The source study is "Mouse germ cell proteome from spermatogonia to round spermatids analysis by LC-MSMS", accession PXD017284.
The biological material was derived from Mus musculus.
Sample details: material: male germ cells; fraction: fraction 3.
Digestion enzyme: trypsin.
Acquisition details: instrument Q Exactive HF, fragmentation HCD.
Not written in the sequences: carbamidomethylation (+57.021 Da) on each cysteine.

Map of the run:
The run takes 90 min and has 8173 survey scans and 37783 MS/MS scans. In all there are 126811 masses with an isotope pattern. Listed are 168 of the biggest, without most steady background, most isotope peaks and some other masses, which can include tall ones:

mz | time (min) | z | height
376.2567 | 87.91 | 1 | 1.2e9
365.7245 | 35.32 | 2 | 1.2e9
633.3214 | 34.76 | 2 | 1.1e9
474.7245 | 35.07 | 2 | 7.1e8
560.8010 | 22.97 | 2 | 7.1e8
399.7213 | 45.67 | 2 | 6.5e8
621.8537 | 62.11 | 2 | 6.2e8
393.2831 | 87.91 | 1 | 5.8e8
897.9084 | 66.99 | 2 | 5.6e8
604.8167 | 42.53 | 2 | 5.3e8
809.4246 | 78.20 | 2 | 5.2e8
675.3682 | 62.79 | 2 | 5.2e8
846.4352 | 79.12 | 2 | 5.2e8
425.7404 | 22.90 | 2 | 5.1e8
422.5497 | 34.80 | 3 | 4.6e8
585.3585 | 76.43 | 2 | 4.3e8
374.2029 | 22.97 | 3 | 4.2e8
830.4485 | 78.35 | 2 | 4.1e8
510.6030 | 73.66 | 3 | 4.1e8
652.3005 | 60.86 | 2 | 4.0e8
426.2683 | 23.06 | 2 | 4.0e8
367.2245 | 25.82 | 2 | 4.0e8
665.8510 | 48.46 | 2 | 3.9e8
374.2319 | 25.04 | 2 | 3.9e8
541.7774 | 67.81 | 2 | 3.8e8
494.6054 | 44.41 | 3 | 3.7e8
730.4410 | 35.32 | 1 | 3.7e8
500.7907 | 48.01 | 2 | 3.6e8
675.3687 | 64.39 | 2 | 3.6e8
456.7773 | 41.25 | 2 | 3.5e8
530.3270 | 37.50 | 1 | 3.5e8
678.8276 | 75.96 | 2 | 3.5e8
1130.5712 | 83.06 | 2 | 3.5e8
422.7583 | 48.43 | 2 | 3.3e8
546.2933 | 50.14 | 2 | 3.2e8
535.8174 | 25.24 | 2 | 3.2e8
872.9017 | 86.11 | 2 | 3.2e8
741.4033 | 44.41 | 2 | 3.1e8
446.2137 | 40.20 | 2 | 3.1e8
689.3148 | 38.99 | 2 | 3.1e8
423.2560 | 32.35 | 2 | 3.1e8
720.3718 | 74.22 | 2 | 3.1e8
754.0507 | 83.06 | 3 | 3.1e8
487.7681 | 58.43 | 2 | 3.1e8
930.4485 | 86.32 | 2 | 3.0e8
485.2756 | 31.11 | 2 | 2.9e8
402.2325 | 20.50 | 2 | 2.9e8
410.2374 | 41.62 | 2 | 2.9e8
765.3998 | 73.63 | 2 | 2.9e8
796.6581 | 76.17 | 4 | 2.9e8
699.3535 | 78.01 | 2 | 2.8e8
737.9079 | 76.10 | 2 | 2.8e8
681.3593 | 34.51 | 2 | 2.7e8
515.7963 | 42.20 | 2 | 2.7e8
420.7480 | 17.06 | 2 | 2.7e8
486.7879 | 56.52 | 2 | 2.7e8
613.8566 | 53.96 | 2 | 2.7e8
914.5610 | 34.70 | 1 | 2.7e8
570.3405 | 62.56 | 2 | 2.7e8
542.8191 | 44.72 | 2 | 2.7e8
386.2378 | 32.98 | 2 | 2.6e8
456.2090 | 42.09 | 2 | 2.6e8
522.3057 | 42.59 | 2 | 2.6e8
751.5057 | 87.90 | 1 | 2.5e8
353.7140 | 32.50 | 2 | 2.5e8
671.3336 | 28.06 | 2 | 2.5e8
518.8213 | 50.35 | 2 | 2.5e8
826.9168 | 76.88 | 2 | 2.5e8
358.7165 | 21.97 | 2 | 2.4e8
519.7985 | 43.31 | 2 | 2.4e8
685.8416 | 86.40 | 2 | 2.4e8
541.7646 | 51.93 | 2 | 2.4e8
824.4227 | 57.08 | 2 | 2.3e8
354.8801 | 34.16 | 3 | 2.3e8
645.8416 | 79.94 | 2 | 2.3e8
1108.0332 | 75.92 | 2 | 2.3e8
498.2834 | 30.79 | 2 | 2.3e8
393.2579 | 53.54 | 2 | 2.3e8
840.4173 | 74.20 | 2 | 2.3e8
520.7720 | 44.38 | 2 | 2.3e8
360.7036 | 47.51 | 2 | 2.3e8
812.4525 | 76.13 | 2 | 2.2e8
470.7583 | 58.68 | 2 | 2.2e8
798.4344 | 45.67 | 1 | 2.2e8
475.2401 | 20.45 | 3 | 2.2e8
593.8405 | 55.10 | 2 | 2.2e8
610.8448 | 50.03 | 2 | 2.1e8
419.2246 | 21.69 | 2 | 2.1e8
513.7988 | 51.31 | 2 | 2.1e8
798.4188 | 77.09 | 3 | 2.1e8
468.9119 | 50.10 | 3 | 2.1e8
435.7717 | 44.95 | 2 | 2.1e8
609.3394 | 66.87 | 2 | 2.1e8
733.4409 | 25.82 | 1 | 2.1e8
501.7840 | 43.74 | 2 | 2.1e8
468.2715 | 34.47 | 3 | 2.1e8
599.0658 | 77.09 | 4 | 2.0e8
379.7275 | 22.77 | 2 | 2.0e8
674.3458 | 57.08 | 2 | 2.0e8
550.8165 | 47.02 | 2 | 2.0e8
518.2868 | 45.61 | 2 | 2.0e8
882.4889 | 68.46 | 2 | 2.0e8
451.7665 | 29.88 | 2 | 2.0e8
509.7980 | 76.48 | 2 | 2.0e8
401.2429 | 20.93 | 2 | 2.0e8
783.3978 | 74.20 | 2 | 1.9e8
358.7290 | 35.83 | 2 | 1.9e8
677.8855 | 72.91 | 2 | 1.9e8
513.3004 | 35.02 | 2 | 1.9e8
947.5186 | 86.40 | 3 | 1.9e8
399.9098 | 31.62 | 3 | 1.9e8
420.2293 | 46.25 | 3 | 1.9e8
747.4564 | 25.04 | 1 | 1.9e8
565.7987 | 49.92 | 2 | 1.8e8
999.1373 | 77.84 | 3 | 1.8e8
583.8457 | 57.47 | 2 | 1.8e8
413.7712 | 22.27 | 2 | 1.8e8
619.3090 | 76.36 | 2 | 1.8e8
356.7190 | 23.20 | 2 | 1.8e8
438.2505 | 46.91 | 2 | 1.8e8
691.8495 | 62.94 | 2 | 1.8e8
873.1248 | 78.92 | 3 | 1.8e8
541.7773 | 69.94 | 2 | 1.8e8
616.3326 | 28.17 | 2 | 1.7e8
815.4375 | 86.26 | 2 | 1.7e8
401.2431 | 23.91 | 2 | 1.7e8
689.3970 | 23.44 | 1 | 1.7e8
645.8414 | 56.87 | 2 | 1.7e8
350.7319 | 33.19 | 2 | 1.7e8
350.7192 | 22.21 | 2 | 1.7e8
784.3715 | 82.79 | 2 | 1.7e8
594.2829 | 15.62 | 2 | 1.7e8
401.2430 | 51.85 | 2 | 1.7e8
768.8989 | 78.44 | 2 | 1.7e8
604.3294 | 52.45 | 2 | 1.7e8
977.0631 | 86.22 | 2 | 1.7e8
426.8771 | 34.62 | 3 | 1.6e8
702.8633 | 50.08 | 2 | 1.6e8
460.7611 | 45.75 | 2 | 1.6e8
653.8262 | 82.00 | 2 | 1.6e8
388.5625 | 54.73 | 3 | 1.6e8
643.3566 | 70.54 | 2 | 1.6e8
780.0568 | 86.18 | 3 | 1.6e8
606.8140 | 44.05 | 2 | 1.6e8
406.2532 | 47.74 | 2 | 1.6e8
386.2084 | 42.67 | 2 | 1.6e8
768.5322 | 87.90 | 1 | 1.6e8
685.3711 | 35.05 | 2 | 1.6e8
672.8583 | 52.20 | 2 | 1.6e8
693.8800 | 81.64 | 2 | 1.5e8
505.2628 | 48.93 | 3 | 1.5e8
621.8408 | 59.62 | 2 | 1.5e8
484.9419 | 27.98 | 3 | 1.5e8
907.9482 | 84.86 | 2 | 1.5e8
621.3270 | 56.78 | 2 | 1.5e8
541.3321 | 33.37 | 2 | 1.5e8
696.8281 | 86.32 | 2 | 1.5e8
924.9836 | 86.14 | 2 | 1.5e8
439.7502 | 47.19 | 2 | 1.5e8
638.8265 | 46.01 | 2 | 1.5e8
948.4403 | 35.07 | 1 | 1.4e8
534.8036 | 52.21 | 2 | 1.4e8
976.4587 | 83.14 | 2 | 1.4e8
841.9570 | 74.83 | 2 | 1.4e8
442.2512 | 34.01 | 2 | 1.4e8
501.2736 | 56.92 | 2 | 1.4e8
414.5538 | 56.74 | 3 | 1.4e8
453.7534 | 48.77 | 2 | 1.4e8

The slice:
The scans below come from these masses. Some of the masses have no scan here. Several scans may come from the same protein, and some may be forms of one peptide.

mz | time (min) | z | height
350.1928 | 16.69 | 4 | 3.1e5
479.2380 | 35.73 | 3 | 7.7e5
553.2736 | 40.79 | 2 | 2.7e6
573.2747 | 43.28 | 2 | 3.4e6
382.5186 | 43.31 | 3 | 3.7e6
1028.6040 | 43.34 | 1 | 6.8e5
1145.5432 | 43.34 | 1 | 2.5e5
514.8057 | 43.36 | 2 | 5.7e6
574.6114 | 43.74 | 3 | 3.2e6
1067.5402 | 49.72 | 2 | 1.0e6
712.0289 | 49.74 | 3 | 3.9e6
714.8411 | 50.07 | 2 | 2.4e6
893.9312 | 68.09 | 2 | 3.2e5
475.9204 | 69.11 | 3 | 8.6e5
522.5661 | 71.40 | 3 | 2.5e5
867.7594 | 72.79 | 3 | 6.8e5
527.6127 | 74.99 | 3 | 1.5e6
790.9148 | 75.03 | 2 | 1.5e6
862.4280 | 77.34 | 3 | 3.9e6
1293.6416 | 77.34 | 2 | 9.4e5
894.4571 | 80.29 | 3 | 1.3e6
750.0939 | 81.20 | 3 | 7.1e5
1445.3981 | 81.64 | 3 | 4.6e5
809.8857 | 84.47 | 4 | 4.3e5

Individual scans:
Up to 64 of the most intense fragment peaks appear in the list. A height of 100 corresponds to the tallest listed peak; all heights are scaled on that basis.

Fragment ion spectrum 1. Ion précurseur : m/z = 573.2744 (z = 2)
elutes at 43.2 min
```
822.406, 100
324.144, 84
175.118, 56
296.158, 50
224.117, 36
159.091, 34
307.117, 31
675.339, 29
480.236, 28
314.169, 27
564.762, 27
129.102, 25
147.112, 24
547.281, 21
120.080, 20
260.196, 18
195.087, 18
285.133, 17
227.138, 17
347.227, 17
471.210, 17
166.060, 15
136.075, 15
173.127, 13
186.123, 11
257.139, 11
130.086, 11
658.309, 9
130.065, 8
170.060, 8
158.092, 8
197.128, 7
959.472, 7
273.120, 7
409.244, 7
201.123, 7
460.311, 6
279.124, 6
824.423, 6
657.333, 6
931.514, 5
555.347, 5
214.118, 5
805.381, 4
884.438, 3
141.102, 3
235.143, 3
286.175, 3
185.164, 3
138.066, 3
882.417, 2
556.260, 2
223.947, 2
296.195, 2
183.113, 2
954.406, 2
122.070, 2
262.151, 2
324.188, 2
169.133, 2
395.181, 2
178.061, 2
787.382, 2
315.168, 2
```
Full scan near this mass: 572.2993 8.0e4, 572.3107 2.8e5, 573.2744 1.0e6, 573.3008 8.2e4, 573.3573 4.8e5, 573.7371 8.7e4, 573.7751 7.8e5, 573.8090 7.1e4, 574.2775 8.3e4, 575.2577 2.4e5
Fragment assignments:
175.118	y1 +R
547.281	y5
675.339	y6 +Q
822.406	y7 +F
959.472	y8 +H
480.236	y8^2+
324.144	b2 +WH
471.210	b3 +F
158.092	y1-NH3
273.120	y2-NH3
657.333	y6-H2O
658.309	y6-NH3
805.381	y7-NH3
954.406	b8-NH3
564.762	precursor-NH3^2+
173.127	internal SL-CO
183.113	internal SL-H2O
201.123	internal SL
257.139	internal HF-CO
285.133	internal HF
120.080	Imm-F
159.091	Imm-W
Top candidate: WHFQGSLDR
Estimated probability: 0.99
From: PRAME like 3B (Pramel3b, J3QP96)

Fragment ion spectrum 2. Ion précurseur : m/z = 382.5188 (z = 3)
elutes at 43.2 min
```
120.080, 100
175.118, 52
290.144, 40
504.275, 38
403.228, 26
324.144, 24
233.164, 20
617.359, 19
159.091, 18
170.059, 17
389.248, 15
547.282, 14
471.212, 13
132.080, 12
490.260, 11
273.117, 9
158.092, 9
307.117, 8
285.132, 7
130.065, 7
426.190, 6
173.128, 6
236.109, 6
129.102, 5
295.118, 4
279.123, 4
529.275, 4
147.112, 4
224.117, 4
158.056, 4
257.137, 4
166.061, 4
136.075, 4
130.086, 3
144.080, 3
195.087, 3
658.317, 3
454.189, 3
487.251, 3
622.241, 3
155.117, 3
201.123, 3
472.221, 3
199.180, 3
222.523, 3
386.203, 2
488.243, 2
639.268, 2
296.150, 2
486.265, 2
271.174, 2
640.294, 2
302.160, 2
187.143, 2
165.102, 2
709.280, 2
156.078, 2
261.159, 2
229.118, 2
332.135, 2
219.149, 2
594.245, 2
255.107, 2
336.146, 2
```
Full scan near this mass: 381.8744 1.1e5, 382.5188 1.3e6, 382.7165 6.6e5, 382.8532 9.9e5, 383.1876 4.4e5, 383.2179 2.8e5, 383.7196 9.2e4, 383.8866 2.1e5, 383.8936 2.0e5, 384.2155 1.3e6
Same neutral mass as scan 1, in a different charge state and at about the same time. Shared peaks include scan 1's b2, b3, y1 and y5.
Fragment assignments:
175.118	y1 +R
290.144	y2 +D
403.228	y3 +L
490.260	y4 +S
547.282	y5 +G
324.144	b2 +WH
471.212	b3 +F
236.109	b3^2+
158.092	y1-NH3
273.117	y2-NH3
386.203	y3-NH3
529.275	y5-H2O
658.317	y6-NH3
639.268	b5-NH3
296.150	a2
173.128	internal SL-CO
201.123	internal SL
229.118	internal LD
257.137	internal HF-CO
285.132	internal HF
120.080	Imm-F
159.091	Imm-W
Top candidate: WHFQGSLDR
Estimated probability: 0.99
From: PRAME like 3B (Pramel3b, J3QP96)

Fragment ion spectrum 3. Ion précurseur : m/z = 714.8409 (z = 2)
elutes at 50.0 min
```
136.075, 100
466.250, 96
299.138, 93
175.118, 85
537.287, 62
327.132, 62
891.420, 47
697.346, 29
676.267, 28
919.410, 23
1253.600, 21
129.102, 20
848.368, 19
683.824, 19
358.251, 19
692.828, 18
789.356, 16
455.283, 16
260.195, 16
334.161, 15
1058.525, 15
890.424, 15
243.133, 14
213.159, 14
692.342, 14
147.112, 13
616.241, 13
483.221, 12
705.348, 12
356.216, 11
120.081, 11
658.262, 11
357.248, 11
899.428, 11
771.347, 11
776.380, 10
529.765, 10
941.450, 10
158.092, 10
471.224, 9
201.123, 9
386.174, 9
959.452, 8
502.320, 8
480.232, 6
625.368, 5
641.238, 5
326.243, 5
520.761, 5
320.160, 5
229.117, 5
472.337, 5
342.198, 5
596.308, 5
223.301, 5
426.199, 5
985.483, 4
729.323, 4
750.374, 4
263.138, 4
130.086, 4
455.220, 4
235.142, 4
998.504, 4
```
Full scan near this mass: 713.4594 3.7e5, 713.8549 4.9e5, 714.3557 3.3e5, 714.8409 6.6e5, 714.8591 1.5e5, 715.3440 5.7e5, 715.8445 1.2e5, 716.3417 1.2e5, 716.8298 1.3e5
Fragment assignments:
175.118	y1 +R
466.250	y4 +PGH
537.287	y5 +A
676.267	y6 +D[+23.9581]
789.356	y7 +I
327.132	b2 +YY
426.199	b3 +V
158.092	y1-NH3
658.262	y6-H2O
771.347	y7-H2O
386.174	y7-H2O^2+
985.483	y9-H2O
299.138	a2
201.123	internal VT
235.142	internal YV-CO
263.138	internal YV
136.075	Imm-Y
Top candidate: YYVTIIDAPGHR + an aluminium ion in place of three protons (+23.958 Da) (site open)
Estimated probability: 0.90
From: Elongation factor 1-alpha 1 (Eef1a1, P10126)

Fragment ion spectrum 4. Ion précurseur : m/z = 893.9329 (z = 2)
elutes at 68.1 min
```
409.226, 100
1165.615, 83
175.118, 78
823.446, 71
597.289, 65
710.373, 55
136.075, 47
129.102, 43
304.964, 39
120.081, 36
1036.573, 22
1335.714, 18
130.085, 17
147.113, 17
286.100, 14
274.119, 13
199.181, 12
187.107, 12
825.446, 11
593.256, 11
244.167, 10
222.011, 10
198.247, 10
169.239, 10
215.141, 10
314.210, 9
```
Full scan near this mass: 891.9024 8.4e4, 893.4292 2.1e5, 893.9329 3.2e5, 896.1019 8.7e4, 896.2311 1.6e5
Fragment assignments:
175.118	y1 +R
409.226	y3 +PH
597.289	y5 +GM
710.373	y6 +L
823.446	y7 +I
1036.573	y9 +NV
1165.615	y10 +E
1335.714	y12 +GI
286.100	b3-H2O
Top candidate: SSEM[+15.9949]GIENVILGMPHR isolated at M+1
Estimated probability: 0.99
From: 2-oxoglutarate dehydrogenase-like, mitochondrial (Ogdhl, B2RXT3)

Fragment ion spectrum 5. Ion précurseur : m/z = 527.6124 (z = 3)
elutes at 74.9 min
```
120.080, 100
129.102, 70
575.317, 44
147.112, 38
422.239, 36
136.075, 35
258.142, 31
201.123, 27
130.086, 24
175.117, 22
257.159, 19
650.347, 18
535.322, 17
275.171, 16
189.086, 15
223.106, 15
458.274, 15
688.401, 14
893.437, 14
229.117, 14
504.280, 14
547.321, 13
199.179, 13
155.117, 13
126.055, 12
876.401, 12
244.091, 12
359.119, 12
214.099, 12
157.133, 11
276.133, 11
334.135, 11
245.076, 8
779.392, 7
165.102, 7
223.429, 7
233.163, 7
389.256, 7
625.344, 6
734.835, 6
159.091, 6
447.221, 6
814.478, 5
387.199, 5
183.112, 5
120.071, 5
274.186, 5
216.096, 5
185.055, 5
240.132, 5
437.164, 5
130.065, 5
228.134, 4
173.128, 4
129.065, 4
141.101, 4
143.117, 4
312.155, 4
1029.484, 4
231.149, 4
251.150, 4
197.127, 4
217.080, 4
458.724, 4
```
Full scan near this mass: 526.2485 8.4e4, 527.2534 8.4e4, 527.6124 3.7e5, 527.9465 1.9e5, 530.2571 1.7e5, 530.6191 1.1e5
Fragment assignments:
147.112	y1 +K
275.171	y2 +Q
422.239	y3 +F
535.322	y4 +L
650.347	y5 +D
779.392	y6 +E
893.437	y7 +N
447.221	y7^2+
389.256	b3 +KLF
504.280	b4 +D
575.317	b5 +A
688.401	b6 +L
129.102	y1-H2O
130.086	y1-NH3
257.159	y2-H2O
258.142	y2-NH3
876.401	y7-NH3
1029.484	b9-NH3
547.321	a5
201.123	internal DL-CO
216.096	internal NE-CO
217.080	internal ED-CO
228.134	internal LN
229.117	internal DL
244.091	internal NE
245.076	internal ED
276.133	internal FQ
359.119	internal NED
120.080	Imm-F
Top candidate: KLFDALNEDLFQK
Estimated probability: 0.99
From: Heat shock 70 kDa protein 13 (Hspa13, Q8BM72)

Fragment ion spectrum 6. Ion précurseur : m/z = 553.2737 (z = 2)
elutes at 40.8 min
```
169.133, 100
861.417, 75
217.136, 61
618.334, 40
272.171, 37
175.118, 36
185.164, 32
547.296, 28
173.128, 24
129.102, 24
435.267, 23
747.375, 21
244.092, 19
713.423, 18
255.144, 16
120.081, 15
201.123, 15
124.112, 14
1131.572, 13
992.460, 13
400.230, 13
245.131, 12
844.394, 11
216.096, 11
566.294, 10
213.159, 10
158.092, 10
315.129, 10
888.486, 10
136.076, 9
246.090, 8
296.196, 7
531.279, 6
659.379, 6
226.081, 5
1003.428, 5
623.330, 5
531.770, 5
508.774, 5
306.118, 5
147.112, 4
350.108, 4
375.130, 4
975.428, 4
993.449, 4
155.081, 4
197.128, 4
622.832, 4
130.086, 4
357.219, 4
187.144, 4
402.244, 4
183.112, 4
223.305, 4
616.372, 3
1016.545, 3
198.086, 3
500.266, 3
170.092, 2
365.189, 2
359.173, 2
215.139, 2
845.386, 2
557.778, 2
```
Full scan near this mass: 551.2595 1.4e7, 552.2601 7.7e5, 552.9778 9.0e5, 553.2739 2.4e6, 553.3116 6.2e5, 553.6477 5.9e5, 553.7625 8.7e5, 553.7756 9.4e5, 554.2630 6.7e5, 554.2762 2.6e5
Fragment assignments:
175.118	y1 +R
272.171	y2 +P
400.230	y3 +Q
547.296	y4 +F
618.334	y5 +A
747.375	y6 +E
861.417	y7 +N
992.460	y8 +M
245.131	b2 +LM
359.173	b3 +N
158.092	y1-NH3
255.144	y2-NH3
365.189	y6-H2O^2+
844.394	y7-NH3
975.428	y8-NH3
217.136	a2
216.096	internal NE-CO
226.081	internal NE-H2O
244.092	internal NE
246.090	internal MN
315.129	internal NEA
375.130	internal MNE
120.081	Imm-F
Top candidate: LMNEAFQPR
Estimated probability: 0.99
From: Archaemetzincin-2 (Amz2, Q400C8)

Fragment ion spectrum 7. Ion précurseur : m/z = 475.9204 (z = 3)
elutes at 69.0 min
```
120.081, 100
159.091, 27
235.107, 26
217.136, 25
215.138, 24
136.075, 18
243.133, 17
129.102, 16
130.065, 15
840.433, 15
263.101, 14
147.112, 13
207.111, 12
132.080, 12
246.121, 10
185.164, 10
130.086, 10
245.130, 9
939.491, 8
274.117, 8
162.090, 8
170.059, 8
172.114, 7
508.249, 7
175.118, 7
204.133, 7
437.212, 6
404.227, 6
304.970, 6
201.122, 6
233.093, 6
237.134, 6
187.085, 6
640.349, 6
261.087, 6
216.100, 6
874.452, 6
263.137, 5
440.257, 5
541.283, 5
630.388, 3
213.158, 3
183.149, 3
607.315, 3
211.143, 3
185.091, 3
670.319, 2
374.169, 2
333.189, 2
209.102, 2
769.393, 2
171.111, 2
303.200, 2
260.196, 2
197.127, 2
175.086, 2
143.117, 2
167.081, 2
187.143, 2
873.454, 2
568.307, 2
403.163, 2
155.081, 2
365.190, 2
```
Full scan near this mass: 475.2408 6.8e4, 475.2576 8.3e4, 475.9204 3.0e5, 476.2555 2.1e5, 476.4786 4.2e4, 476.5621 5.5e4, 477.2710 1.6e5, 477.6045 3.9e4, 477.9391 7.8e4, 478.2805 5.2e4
Fragment assignments:
147.112	y1 +K
333.189	y2 +W
404.227	y3 +A
541.283	y4 +H
640.349	y5 +V
769.393	y6 +E
840.433	y7 +A
939.491	y8 +V
243.133	b2 +LE
374.169	b3 +M
129.102	y1-H2O
130.086	y1-NH3
568.307	b5-H2O
215.138	a2
437.212	internal AEVH
159.091	Imm-W
Top candidate: LEMLVAEVHAWK
Estimated probability: 0.99
From: Lysine-specific demethylase 5B (Kdm5b, Q80Y84)

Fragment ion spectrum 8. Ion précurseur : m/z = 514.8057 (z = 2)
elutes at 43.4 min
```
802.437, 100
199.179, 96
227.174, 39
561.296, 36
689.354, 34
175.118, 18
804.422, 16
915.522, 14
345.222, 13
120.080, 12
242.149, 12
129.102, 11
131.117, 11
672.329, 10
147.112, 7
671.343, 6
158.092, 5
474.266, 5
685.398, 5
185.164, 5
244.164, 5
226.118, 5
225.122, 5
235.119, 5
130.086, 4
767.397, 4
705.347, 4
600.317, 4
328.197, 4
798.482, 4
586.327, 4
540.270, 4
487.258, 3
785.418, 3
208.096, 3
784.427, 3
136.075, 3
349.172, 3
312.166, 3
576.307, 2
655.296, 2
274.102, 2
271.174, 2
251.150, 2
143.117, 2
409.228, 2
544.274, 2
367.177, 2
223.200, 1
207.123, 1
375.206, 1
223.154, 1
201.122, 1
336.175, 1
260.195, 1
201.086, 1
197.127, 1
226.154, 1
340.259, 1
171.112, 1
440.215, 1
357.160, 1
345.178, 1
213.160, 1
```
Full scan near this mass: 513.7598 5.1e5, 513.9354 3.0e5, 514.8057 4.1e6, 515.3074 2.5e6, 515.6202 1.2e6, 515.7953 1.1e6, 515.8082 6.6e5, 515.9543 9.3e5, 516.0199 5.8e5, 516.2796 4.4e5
Fragment assignments:
175.118	y1 +R
345.222	y3 +GL
474.266	y4 +E
561.296	y5 +S
689.354	y6 +Q
345.178	y6^2+
802.437	y7 +L
915.522	y8 +I
227.174	b2 +II
340.259	b3 +L
158.092	y1-NH3
271.174	y2-NH3
328.197	y3-NH3
544.274	y5-NH3
671.343	y6-H2O
672.329	y6-NH3
336.175	y6-H2O^2+
784.427	y7-H2O
785.418	y7-NH3
199.179	a2
143.117	internal GL-CO
171.112	internal GL
274.102	internal SEG
Top candidate: IILQSEGLR
Estimated probability: 0.99
From: Cell cycle checkpoint protein RAD1 (Rad1, Q9QWZ1)
Looks chimeric with: LQAEAPHIVVGTPGR (3+, m/z 515.62): b2 242.149, y5 487.258, y6 586.327, y7 685.398, y8 798.482

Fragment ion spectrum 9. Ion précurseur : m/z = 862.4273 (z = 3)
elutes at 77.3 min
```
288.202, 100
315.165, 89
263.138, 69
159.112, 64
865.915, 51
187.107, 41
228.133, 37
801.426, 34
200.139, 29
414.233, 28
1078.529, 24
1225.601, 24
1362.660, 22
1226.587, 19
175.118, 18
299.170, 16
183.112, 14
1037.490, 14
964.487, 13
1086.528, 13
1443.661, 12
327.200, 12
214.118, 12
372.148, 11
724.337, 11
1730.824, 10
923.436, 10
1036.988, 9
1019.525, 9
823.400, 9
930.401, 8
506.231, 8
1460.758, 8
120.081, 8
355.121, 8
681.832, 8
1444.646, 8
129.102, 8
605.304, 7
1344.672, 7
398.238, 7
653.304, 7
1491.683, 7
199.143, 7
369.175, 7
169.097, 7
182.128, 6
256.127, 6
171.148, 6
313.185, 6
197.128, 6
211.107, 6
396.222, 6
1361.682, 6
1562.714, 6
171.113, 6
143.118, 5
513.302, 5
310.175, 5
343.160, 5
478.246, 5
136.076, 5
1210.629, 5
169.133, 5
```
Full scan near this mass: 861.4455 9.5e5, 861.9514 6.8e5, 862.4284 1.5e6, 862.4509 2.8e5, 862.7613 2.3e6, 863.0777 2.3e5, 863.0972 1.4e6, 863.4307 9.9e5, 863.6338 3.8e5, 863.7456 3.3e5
Fragment assignments:
175.118	y1 +R
288.202	y2 +I
605.304	y5 +MAD
801.426	y7 +PV
964.487	y8 +Y
1078.529	y9 +N
1225.601	y10 +F
1362.660	y11 +H
681.832	y11^2+
1730.824	y15
865.915	y15^2+
923.436	y16^2+ +D
1036.988	y18^2+ +NL
1086.528	y19^2+ +V
187.107	b2 +SV
315.165	b3 +Q
414.233	b4 +V
513.302	b5 +V
169.097	b2-H2O
396.222	b4-H2O
159.112	a2
169.133	internal PV-CO
171.148	internal VV-CO
197.128	internal PV
199.143	internal VV
200.139	internal VQ-CO
214.118	internal VN
228.133	internal VQ
313.185	internal VVN
327.200	internal VQV
343.160	internal NLD
369.175	internal PAAE
506.231	internal PAAEH
653.304	internal PAAEHF
120.081	Imm-F
136.076	Imm-Y
1037.490	y18^2+ isotope
Top candidate: SVQVVNLDPAAEHFNYPVMADIR
Estimated probability: 0.99
From: GPN-loop GTPase 3 (Gpn3, Q9D3W4)

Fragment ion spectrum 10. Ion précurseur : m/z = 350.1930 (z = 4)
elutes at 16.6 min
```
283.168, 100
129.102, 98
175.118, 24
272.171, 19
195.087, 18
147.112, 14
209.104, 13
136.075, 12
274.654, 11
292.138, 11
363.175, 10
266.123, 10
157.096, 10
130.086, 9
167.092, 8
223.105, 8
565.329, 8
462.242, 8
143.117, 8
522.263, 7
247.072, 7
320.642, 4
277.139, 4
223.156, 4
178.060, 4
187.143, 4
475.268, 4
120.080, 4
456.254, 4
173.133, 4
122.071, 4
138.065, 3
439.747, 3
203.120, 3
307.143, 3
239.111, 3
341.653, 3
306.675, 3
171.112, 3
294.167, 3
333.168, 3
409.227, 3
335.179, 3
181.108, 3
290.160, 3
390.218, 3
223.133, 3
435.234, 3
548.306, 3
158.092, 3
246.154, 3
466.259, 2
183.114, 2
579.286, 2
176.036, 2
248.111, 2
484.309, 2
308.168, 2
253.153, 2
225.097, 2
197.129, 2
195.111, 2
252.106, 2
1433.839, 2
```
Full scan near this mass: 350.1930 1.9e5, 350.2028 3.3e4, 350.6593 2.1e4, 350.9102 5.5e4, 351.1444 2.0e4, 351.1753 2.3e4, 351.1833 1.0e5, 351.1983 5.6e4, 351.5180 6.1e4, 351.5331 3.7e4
Fragment assignments:
175.118	y1 +R
272.171	y2 +P
565.329	y4 +HR
283.168	y4^2+
390.218	y6^2+ +VD
439.747	y7^2+ +V
475.268	y8^2+ +A
157.096	b2 +GV
158.092	y1-NH3
548.306	y4-NH3
274.654	y4-NH3^2+
466.259	y8-H2O^2+
129.102	a2
143.117	internal AV-CO
167.092	internal GH-CO
171.112	internal AV
181.108	internal HA-CO
195.087	internal GH
197.129	internal VP
209.104	internal HA
266.123	internal GHA
292.138	internal PGH
294.167	internal HR
308.168	internal HAV
363.175	internal PGHA
462.242	internal PGHAV
Top candidate: GVPGHAVVDHRPR isolated at M+1
Estimated probability: 0.99
From: RNA-binding protein 26 (Rbm26, Q6NZN0)

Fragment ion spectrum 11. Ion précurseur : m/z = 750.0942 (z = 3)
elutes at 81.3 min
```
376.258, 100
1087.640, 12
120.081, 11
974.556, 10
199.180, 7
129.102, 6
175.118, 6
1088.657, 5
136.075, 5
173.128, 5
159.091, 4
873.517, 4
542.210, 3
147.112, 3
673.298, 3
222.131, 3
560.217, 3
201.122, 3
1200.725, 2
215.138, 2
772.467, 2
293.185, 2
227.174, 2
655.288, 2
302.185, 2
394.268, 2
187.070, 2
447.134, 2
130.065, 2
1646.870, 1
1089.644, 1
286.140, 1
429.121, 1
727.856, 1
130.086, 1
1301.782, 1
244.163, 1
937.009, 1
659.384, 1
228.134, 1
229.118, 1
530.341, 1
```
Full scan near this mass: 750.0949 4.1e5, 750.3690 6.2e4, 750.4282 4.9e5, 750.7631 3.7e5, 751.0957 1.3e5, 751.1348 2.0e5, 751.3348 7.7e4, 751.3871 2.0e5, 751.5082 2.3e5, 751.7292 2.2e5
Fragment assignments: none made
Top candidate: unknown

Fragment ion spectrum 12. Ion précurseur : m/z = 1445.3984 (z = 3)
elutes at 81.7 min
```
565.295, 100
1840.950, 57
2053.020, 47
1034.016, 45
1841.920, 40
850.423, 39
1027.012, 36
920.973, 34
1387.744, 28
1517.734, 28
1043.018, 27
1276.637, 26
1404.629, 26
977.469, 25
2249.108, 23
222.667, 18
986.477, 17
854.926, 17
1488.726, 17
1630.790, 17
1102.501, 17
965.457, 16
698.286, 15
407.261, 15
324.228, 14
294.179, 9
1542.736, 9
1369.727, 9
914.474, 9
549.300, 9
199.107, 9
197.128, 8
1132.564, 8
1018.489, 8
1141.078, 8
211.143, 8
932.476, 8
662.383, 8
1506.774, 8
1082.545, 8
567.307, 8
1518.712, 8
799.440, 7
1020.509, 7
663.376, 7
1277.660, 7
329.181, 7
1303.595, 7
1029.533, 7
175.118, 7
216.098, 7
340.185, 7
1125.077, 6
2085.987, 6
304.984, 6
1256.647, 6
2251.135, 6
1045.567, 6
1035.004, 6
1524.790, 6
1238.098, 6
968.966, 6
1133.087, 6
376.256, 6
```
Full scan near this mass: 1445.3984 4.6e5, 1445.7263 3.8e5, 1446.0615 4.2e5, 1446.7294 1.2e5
Fragment assignments:
565.295	y5
850.423	y8 +GLD
965.457	y9 +D
1102.501	y10 +H
1303.595	y12 +NS
1404.629	y13 +T
1517.734	y14 +L
1630.790	y15 +L
1840.950	y17 +PI
920.973	y17^2+
2053.020	y19 +PD
1027.012	y19^2+
2249.108	y21 +PV
1125.077	y21^2+
340.185	b3 +EPI
567.307	b5 +LN
932.476	b8 +IHD
1045.567	b9 +L
1387.744	b12 +TQI
1524.790	b13 +H
986.477	b17^2+
1043.018	b18^2+ +L
1141.078	b20^2+ +PV
1018.489	y19-NH3^2+
549.300	b5-H2O
662.383	b6-H2O
663.376	b6-NH3
799.440	b7-H2O
914.474	b8-H2O
1256.647	b11-H2O
1369.727	b12-H2O
854.926	b15-H2O^2+
977.469	b17-H2O^2+
1034.016	b18-H2O^2+
1082.545	b19-H2O^2+
1132.564	b20-NH3^2+
1238.098	b22-H2O^2+
1506.774	b27-H2O^2+
199.107	a2
197.128	internal PV
211.143	internal PI
216.098	internal TN
294.179	internal PVP
324.228	internal PIL
329.181	internal LTN
407.261	internal LPVP
Top candidate: EPILNIHDLTQIHSDMNLPVPDPILLTNSHDGLDGPTYK isolated at M+1
Estimated probability: 0.90
From: Proteasome activator complex subunit 3 (Psme3, P61290)

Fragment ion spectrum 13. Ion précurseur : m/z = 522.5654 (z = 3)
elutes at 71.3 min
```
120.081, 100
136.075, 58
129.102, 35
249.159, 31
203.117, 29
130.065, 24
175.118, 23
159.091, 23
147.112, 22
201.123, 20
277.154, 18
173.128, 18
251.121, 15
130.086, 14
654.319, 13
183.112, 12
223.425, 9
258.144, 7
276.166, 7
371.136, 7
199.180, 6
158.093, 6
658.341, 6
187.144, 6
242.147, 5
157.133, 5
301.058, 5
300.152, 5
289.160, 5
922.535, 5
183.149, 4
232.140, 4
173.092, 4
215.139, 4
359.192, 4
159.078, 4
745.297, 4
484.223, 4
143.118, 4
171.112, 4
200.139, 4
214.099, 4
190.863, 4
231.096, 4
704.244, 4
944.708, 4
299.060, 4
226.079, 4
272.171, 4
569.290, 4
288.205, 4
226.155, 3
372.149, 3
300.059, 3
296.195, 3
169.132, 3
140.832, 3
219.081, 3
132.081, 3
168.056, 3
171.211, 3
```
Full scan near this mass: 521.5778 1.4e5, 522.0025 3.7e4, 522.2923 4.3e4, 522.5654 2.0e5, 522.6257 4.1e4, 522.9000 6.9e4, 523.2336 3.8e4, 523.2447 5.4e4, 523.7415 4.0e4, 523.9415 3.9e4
Fragment assignments: none made
Top candidate: unidentified

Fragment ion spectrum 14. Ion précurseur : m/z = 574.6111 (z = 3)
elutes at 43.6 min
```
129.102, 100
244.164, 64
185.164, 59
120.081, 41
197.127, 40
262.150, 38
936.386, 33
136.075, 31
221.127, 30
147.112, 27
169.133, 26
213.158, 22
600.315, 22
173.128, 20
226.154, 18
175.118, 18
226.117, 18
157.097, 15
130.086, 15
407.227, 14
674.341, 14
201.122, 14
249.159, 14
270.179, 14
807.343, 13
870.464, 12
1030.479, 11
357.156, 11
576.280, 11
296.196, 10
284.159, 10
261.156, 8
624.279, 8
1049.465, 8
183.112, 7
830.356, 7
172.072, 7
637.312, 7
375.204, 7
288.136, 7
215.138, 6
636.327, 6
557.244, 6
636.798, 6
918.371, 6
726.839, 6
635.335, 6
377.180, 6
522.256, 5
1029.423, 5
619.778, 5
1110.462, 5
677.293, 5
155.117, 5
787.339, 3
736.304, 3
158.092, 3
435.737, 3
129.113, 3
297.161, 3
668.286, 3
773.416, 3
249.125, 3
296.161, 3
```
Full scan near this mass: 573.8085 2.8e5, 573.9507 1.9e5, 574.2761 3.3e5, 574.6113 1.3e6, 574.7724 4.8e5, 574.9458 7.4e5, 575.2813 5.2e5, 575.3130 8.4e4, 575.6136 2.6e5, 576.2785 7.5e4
Fragment assignments:
147.112	y1 +K
244.164	y2 +P
407.227	y3 +Y
522.256	y4 +D
635.335	y5 +L
636.798	y12^2+
201.122	b2 +LS
129.102	y1-H2O
130.086	y1-NH3
226.154	y2-H2O
183.112	b2-H2O
284.159	b3-H2O
173.128	a2
120.081	Imm-F
136.075	Imm-Y
Top candidate: LSTFGNAGNSHLDYPK isolated at M+1
Estimated probability: 0.99
From: Cell cycle checkpoint protein RAD1 (Rad1, Q9QWZ1)

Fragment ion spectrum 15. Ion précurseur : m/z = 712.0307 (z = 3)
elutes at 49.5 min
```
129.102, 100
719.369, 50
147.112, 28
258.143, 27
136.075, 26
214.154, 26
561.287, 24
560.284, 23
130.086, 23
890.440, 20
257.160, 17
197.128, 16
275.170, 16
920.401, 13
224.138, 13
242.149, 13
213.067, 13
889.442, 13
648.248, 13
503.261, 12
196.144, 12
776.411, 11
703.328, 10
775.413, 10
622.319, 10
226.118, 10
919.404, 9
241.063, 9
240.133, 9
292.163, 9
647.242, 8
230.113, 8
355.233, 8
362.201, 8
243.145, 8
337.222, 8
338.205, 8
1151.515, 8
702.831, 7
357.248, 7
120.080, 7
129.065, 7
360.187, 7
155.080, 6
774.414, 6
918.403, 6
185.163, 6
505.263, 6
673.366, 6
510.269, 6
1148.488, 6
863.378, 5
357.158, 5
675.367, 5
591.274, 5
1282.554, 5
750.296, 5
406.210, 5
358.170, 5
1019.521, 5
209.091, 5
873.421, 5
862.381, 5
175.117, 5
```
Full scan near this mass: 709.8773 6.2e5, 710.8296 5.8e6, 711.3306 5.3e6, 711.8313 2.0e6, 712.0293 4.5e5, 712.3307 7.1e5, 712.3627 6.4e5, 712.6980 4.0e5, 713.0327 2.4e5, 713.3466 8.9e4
Fragment assignments:
147.112	y1 +K
275.170	y2 +Q
362.201	y3 +S
622.319	y5 +PY
719.369	y6 +P
360.187	y6^2+
1151.515	y10
1282.554	y11 +M
242.149	b2 +QL
355.233	b3 +I
129.102	y1-H2O
130.086	y1-NH3
257.160	y2-H2O
258.143	y2-NH3
224.138	b2-H2O
337.222	b3-H2O
338.205	b3-NH3
214.154	a2
136.075	Imm-Y
Top candidate: QLIVGVNKMDSTEPPYSQK
Estimated probability: 0.99
From: Elongation factor 1-alpha 1 (Eef1a1, P10126)

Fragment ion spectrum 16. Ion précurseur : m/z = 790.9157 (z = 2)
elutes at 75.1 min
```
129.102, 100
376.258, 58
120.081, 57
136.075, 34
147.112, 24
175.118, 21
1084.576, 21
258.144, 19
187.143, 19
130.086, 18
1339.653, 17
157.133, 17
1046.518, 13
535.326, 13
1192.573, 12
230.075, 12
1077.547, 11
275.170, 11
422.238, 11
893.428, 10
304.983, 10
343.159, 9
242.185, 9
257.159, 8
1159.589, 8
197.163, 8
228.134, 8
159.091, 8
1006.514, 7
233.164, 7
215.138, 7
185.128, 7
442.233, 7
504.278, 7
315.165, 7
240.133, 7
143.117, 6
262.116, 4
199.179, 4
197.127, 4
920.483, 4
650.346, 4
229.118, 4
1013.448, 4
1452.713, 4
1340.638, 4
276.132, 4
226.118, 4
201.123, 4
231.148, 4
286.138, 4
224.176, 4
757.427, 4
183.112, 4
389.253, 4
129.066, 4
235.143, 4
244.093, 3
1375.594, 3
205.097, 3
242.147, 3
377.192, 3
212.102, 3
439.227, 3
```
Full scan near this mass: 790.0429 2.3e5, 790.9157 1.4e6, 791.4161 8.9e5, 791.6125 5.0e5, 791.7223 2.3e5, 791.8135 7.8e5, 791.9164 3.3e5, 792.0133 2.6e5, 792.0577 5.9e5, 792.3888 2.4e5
The same neutral mass as scan 5, at another charge and at about the same time. The peaks in common include scan 5's b3, b4, y1, y2, y3, y4, y5 and y7.
Fragment assignments:
147.112	y1 +K
275.170	y2 +Q
422.238	y3 +F
535.326	y4 +L
650.346	y5 +D
893.428	y7 +NE
1006.514	y8 +L
1077.547	y9 +A
1192.573	y10 +D
1339.653	y11 +F
1452.713	y12 +L
242.185	b2 +KL
389.253	b3 +F
504.278	b4 +D
1046.518	b9
1159.589	b10 +L
129.102	y1-H2O
130.086	y1-NH3
257.159	y2-H2O
258.144	y2-NH3
224.176	b2-H2O
120.081	Imm-F
Top candidate: KLFDALNEDLFQK
Estimated probability: 0.99
From: Heat shock 70 kDa protein 13 (Hspa13, Q8BM72)

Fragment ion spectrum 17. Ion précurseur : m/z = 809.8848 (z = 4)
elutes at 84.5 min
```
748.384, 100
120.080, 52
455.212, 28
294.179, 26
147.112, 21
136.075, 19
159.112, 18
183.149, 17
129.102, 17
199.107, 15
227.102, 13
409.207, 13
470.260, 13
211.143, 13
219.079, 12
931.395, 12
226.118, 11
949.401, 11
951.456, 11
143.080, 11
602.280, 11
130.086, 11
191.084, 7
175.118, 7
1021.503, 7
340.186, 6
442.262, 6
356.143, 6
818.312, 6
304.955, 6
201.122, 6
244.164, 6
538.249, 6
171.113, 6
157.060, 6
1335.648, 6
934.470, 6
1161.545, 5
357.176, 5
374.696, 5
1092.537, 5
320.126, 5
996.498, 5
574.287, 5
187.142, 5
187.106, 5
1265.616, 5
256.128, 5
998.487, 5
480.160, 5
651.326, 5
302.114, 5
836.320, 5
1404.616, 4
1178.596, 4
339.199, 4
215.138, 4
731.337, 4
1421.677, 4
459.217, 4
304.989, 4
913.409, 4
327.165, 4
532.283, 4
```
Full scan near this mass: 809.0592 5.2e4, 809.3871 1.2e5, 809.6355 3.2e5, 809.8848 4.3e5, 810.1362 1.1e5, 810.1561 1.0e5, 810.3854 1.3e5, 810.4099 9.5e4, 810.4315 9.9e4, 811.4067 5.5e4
Fragment assignments:
147.112	y1 +K
294.179	y2 +F
409.207	y3 +D
538.249	y4 +E
651.326	y5 +L
748.384	y6 +P
374.696	y6^2+
934.470	y8 +SV
1021.503	y9 +S
1092.537	y10 +A
1335.648	y13 +GSV
219.079	b2 +SM
320.126	b3 +T
480.160	b4 +C
836.320	b8
949.401	b9 +I
129.102	y1-H2O
130.086	y1-NH3
302.114	b3-H2O
818.312	b8-H2O
931.395	b9-H2O
191.084	a2
159.112	internal SV-CO
171.113	internal GI
183.149	internal IP-CO
187.106	internal SV
187.142	internal LT-CO
199.107	internal PT
211.143	internal IP
215.138	internal LT
227.102	internal PE
340.186	internal IPE
356.143	internal PEE
357.176	internal PTTG
455.212	internal PLED
470.260	internal PTTGI
602.280	internal PLEDF
120.080	Imm-F
Top candidate: SMTCPTTGIPEEMLTHIGSVASSVPLEDFK isolated at M+2
Estimated probability: 0.90
From: 2-oxoglutarate dehydrogenase-like, mitochondrial (Ogdhl, B2RXT3)

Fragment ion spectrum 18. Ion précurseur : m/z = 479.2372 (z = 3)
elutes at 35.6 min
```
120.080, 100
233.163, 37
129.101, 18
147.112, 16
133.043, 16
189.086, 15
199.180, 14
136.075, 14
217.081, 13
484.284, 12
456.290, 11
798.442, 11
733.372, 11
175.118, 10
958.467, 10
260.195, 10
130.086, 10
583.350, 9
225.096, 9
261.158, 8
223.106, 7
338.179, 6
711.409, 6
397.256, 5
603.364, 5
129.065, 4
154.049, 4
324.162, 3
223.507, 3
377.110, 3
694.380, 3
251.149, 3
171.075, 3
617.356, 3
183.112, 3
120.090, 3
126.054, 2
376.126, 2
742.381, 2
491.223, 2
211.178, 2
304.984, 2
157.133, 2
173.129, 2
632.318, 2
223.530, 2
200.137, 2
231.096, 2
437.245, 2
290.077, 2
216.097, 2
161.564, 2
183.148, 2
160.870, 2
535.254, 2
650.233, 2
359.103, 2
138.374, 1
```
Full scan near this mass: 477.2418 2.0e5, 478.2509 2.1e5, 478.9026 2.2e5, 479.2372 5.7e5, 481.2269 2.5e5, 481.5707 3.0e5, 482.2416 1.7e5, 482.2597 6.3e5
Fragment assignments:
147.112	y1 +K
260.195	y2 +L
397.256	y3 +H
484.284	y4 +S
583.350	y5 +V
711.409	y6 +Q
798.442	y7 +S
958.467	y8 +C
261.158	b2 +FL
129.101	y1-H2O
130.086	y1-NH3
694.380	y6-NH3
535.254	y9-H2O^2+
233.163	a2
189.086	internal SE-CO
216.097	internal SQ
217.081	internal SE
225.096	internal SH
251.149	internal HL
290.077	internal EC
324.162	internal VSH
338.179	internal SHL
376.126	internal CSQ
377.110	internal SEC
437.245	internal VSHL
120.080	Imm-F
133.043	Imm-C(cam)
Top candidate: FLSECSQVSHLK isolated at M+1
Estimated probability: 0.99
From: PRAME like 3B (Pramel3b, J3QP96)

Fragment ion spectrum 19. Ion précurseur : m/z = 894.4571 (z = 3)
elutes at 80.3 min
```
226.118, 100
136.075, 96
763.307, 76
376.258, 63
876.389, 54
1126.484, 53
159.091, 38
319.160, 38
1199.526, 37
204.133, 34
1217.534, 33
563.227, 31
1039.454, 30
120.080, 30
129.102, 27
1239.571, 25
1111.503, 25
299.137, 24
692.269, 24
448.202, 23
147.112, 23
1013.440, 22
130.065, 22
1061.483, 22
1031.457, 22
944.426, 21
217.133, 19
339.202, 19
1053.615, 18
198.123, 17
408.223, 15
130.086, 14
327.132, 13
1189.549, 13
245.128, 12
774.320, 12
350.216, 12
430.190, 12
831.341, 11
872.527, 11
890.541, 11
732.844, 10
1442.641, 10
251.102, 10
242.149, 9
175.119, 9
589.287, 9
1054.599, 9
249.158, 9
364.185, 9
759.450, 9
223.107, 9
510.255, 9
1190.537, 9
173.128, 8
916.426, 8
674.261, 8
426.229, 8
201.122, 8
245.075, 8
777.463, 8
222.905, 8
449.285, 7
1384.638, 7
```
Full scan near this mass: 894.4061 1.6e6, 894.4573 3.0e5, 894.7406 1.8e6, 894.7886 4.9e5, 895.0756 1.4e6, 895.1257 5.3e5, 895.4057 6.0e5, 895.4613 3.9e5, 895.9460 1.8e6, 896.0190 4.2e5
Fragment assignments:
147.112	y1 +K
510.255	y4 +SFE
1111.503	y9
1384.638	y12 +SSV
350.216	b3 +VLH
449.285	b4 +V
777.463	b7 +VQT
890.541	b8 +L
1053.615	b9 +Y
129.102	y1-H2O
130.086	y1-NH3
759.450	b7-H2O
872.527	b8-H2O
120.080	Imm-F
136.075	Imm-Y
Top candidate: VLHVVQTLYPFSSVTEEELSFEK
Estimated probability: 0.90
From: Cytoplasmic protein NCK2 (Nck2, O55033)

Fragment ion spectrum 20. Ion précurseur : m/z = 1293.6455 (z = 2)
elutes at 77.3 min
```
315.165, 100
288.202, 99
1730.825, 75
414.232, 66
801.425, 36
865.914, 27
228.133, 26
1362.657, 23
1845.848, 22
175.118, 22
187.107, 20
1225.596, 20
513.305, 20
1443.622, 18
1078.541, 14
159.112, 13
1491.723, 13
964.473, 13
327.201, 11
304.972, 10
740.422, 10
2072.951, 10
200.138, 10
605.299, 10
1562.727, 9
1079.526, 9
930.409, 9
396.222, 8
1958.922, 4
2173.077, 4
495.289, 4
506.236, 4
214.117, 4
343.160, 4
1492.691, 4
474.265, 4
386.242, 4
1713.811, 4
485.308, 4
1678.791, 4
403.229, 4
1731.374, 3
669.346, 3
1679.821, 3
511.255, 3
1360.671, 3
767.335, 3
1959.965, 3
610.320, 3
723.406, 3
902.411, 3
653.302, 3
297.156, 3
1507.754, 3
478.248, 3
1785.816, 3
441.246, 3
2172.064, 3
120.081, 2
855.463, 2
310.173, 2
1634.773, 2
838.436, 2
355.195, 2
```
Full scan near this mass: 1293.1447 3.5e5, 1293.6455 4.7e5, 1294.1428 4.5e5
Fragment assignments:
175.118	y1 +R
288.202	y2 +I
403.229	y3 +D
474.265	y4 +A
605.299	y5 +M
801.425	y7 +PV
964.473	y8 +Y
1078.541	y9 +N
1225.596	y10 +F
1362.657	y11 +H
1491.723	y12 +E
1562.727	y13 +A
1730.825	y15 +PA
865.914	y15^2+
1845.848	y16 +D
1958.922	y17 +L
2072.951	y18 +N
2172.064	y19 +V
187.107	b2 +SV
315.165	b3 +Q
414.232	b4 +V
513.305	b5 +V
740.422	b7 +NL
855.463	b8 +D
1360.671	b13
1507.754	b14 +F
1713.811	y15-NH3
297.156	b3-H2O
396.222	b4-H2O
495.289	b5-H2O
610.320	b6-NH3
723.406	b7-NH3
838.436	b8-NH3
159.112	a2
485.308	a5
200.138	internal VQ-CO
214.117	internal VN
228.133	internal VQ
327.201	internal VQV
343.160	internal NLD
441.246	internal QVVN
506.236	internal PAAEH
653.302	internal PAAEHF
120.081	Imm-F
2173.077	y19 isotope
Top candidate: SVQVVNLDPAAEHFNYPVMADIR isolated at M+1
Estimated probability: 0.90
From: GPN-loop GTPase 3 (Gpn3, Q9D3W4)

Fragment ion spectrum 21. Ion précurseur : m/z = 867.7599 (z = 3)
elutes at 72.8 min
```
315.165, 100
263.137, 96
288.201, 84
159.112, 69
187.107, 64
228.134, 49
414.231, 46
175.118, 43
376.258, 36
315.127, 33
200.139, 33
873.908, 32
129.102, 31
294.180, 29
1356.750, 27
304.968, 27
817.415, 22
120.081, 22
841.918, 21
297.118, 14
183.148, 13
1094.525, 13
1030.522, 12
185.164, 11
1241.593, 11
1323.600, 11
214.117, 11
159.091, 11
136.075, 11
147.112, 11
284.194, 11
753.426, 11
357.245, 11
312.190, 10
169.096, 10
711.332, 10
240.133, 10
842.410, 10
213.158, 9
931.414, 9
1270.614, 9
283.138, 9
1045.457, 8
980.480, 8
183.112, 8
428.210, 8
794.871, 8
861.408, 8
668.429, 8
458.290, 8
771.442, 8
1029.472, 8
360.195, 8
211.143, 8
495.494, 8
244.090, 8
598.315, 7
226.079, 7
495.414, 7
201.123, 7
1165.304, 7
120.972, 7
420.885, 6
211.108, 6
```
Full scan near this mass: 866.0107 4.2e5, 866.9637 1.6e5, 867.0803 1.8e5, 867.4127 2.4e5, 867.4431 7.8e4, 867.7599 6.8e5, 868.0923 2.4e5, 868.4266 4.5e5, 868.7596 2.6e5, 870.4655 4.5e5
Against scan 9, this peptide measures about 16.00 Da heavier. Shared peaks include that scan's b2, b3, b4, y1 and y2. Shifted by that mass, divided by the ion's charge: that scan's y7 to 817.415, y8 to 980.480, y9 to 1094.525, y10 to 1241.593, y15^2+ to 873.908.
Fragment assignments:
175.118	y1 +R
288.201	y2 +I
817.415	y7
980.480	y8 +Y
1094.525	y9 +N
1241.593	y10 +F
873.908	y15^2+
931.414	y16^2+ +D
187.107	b2 +SV
315.165	b3 +Q
414.231	b4 +V
1030.522	y9-CH4SO
841.918	y15-CH4SO^2+
169.096	b2-H2O
159.112	a2
200.139	internal VQ-CO
214.117	internal VN
228.134	internal VQ
240.133	internal PAA
120.081	Imm-F
136.075	Imm-Y
Top candidate: SVQVVNLDPAAEHFNYPVM[+15.9949]ADIR
Estimated probability: 0.99
From: GPN-loop GTPase 3 (Gpn3, Q9D3W4)

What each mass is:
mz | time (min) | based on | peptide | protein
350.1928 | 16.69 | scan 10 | GVPGHAVVDHRPR isolated at M+1 | Rbm26
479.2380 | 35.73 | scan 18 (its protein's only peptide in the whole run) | FLSECSQVSHLK isolated at M+1 | Pramel3b (rests on one peptide)
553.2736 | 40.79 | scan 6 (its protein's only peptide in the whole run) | LMNEAFQPR | Amz2 (rests on one peptide)
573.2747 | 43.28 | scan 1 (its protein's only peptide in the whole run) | WHFQGSLDR | Pramel3b (rests on one peptide)
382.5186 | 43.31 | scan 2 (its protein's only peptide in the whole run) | WHFQGSLDR | Pramel3b (rests on one peptide)
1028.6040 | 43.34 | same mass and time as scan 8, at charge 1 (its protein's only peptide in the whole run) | IILQSEGLR | Rad1 (rests on one peptide)
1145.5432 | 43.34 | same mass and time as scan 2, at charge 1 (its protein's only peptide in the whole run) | WHFQGSLDR | Pramel3b (rests on one peptide)
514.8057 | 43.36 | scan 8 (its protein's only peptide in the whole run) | IILQSEGLR | Rad1 (rests on one peptide)
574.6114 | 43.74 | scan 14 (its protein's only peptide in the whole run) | LSTFGNAGNSHLDYPK isolated at M+1 | Rad1 (rests on one peptide)
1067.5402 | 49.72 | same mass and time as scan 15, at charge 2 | QLIVGVNKMDSTEPPYSQK | Eef1a1
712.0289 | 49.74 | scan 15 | QLIVGVNKMDSTEPPYSQK | Eef1a1
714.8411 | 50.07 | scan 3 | YYVTIIDAPGHR with an aluminium ion in place of three protons (+23.958 Da); the site is not settled | Eef1a1
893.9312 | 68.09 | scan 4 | SSEM[+15.9949]GIENVILGMPHR isolated at M+1 | Ogdhl
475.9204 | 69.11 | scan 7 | LEMLVAEVHAWK | Kdm5b
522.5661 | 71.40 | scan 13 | unknown | -
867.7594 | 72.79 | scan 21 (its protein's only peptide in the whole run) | SVQVVNLDPAAEHFNYPVM[+15.9949]ADIR | Gpn3 (rests on one peptide)
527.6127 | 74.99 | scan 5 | KLFDALNEDLFQK | Hspa13
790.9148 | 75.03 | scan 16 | KLFDALNEDLFQK | Hspa13
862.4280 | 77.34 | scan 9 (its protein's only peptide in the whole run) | SVQVVNLDPAAEHFNYPVMADIR | Gpn3 (rests on one peptide)
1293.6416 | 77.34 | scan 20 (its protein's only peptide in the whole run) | SVQVVNLDPAAEHFNYPVMADIR isolated at M+1 | Gpn3 (rests on one peptide)
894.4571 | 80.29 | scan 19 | VLHVVQTLYPFSSVTEEELSFEK | Nck2
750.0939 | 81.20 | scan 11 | unknown | -
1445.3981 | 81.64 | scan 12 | EPILNIHDLTQIHSDMNLPVPDPILLTNSHDGLDGPTYK isolated at M+1 | Psme3
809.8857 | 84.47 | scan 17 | SMTCPTTGIPEEMLTHIGSVASSVPLEDFK isolated at M+2 | Ogdhl

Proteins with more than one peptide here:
- Scans 1, 2 and 18: 2 peptides of PRAME like 3B (Pramel3b, J3QP96). These scans cover residues 316-327 and 426-434 of its 463 residues.
- Scans 3 and 15: 2 peptides of Elongation factor 1-alpha 1 (Eef1a1, P10126). These scans cover residues 85-96 and 147-165 of its 462 residues.
- Scans 4 and 17: 2 peptides of 2-oxoglutarate dehydrogenase-like, mitochondrial (Ogdhl, B2RXT3). These scans cover residues 284-299 and 588-617 of its 1010 residues.
- Scans 8 and 14: 2 peptides of Cell cycle checkpoint protein RAD1 (Rad1, Q9QWZ1). These scans cover residues 156-164 and 190-205 of its 280 residues.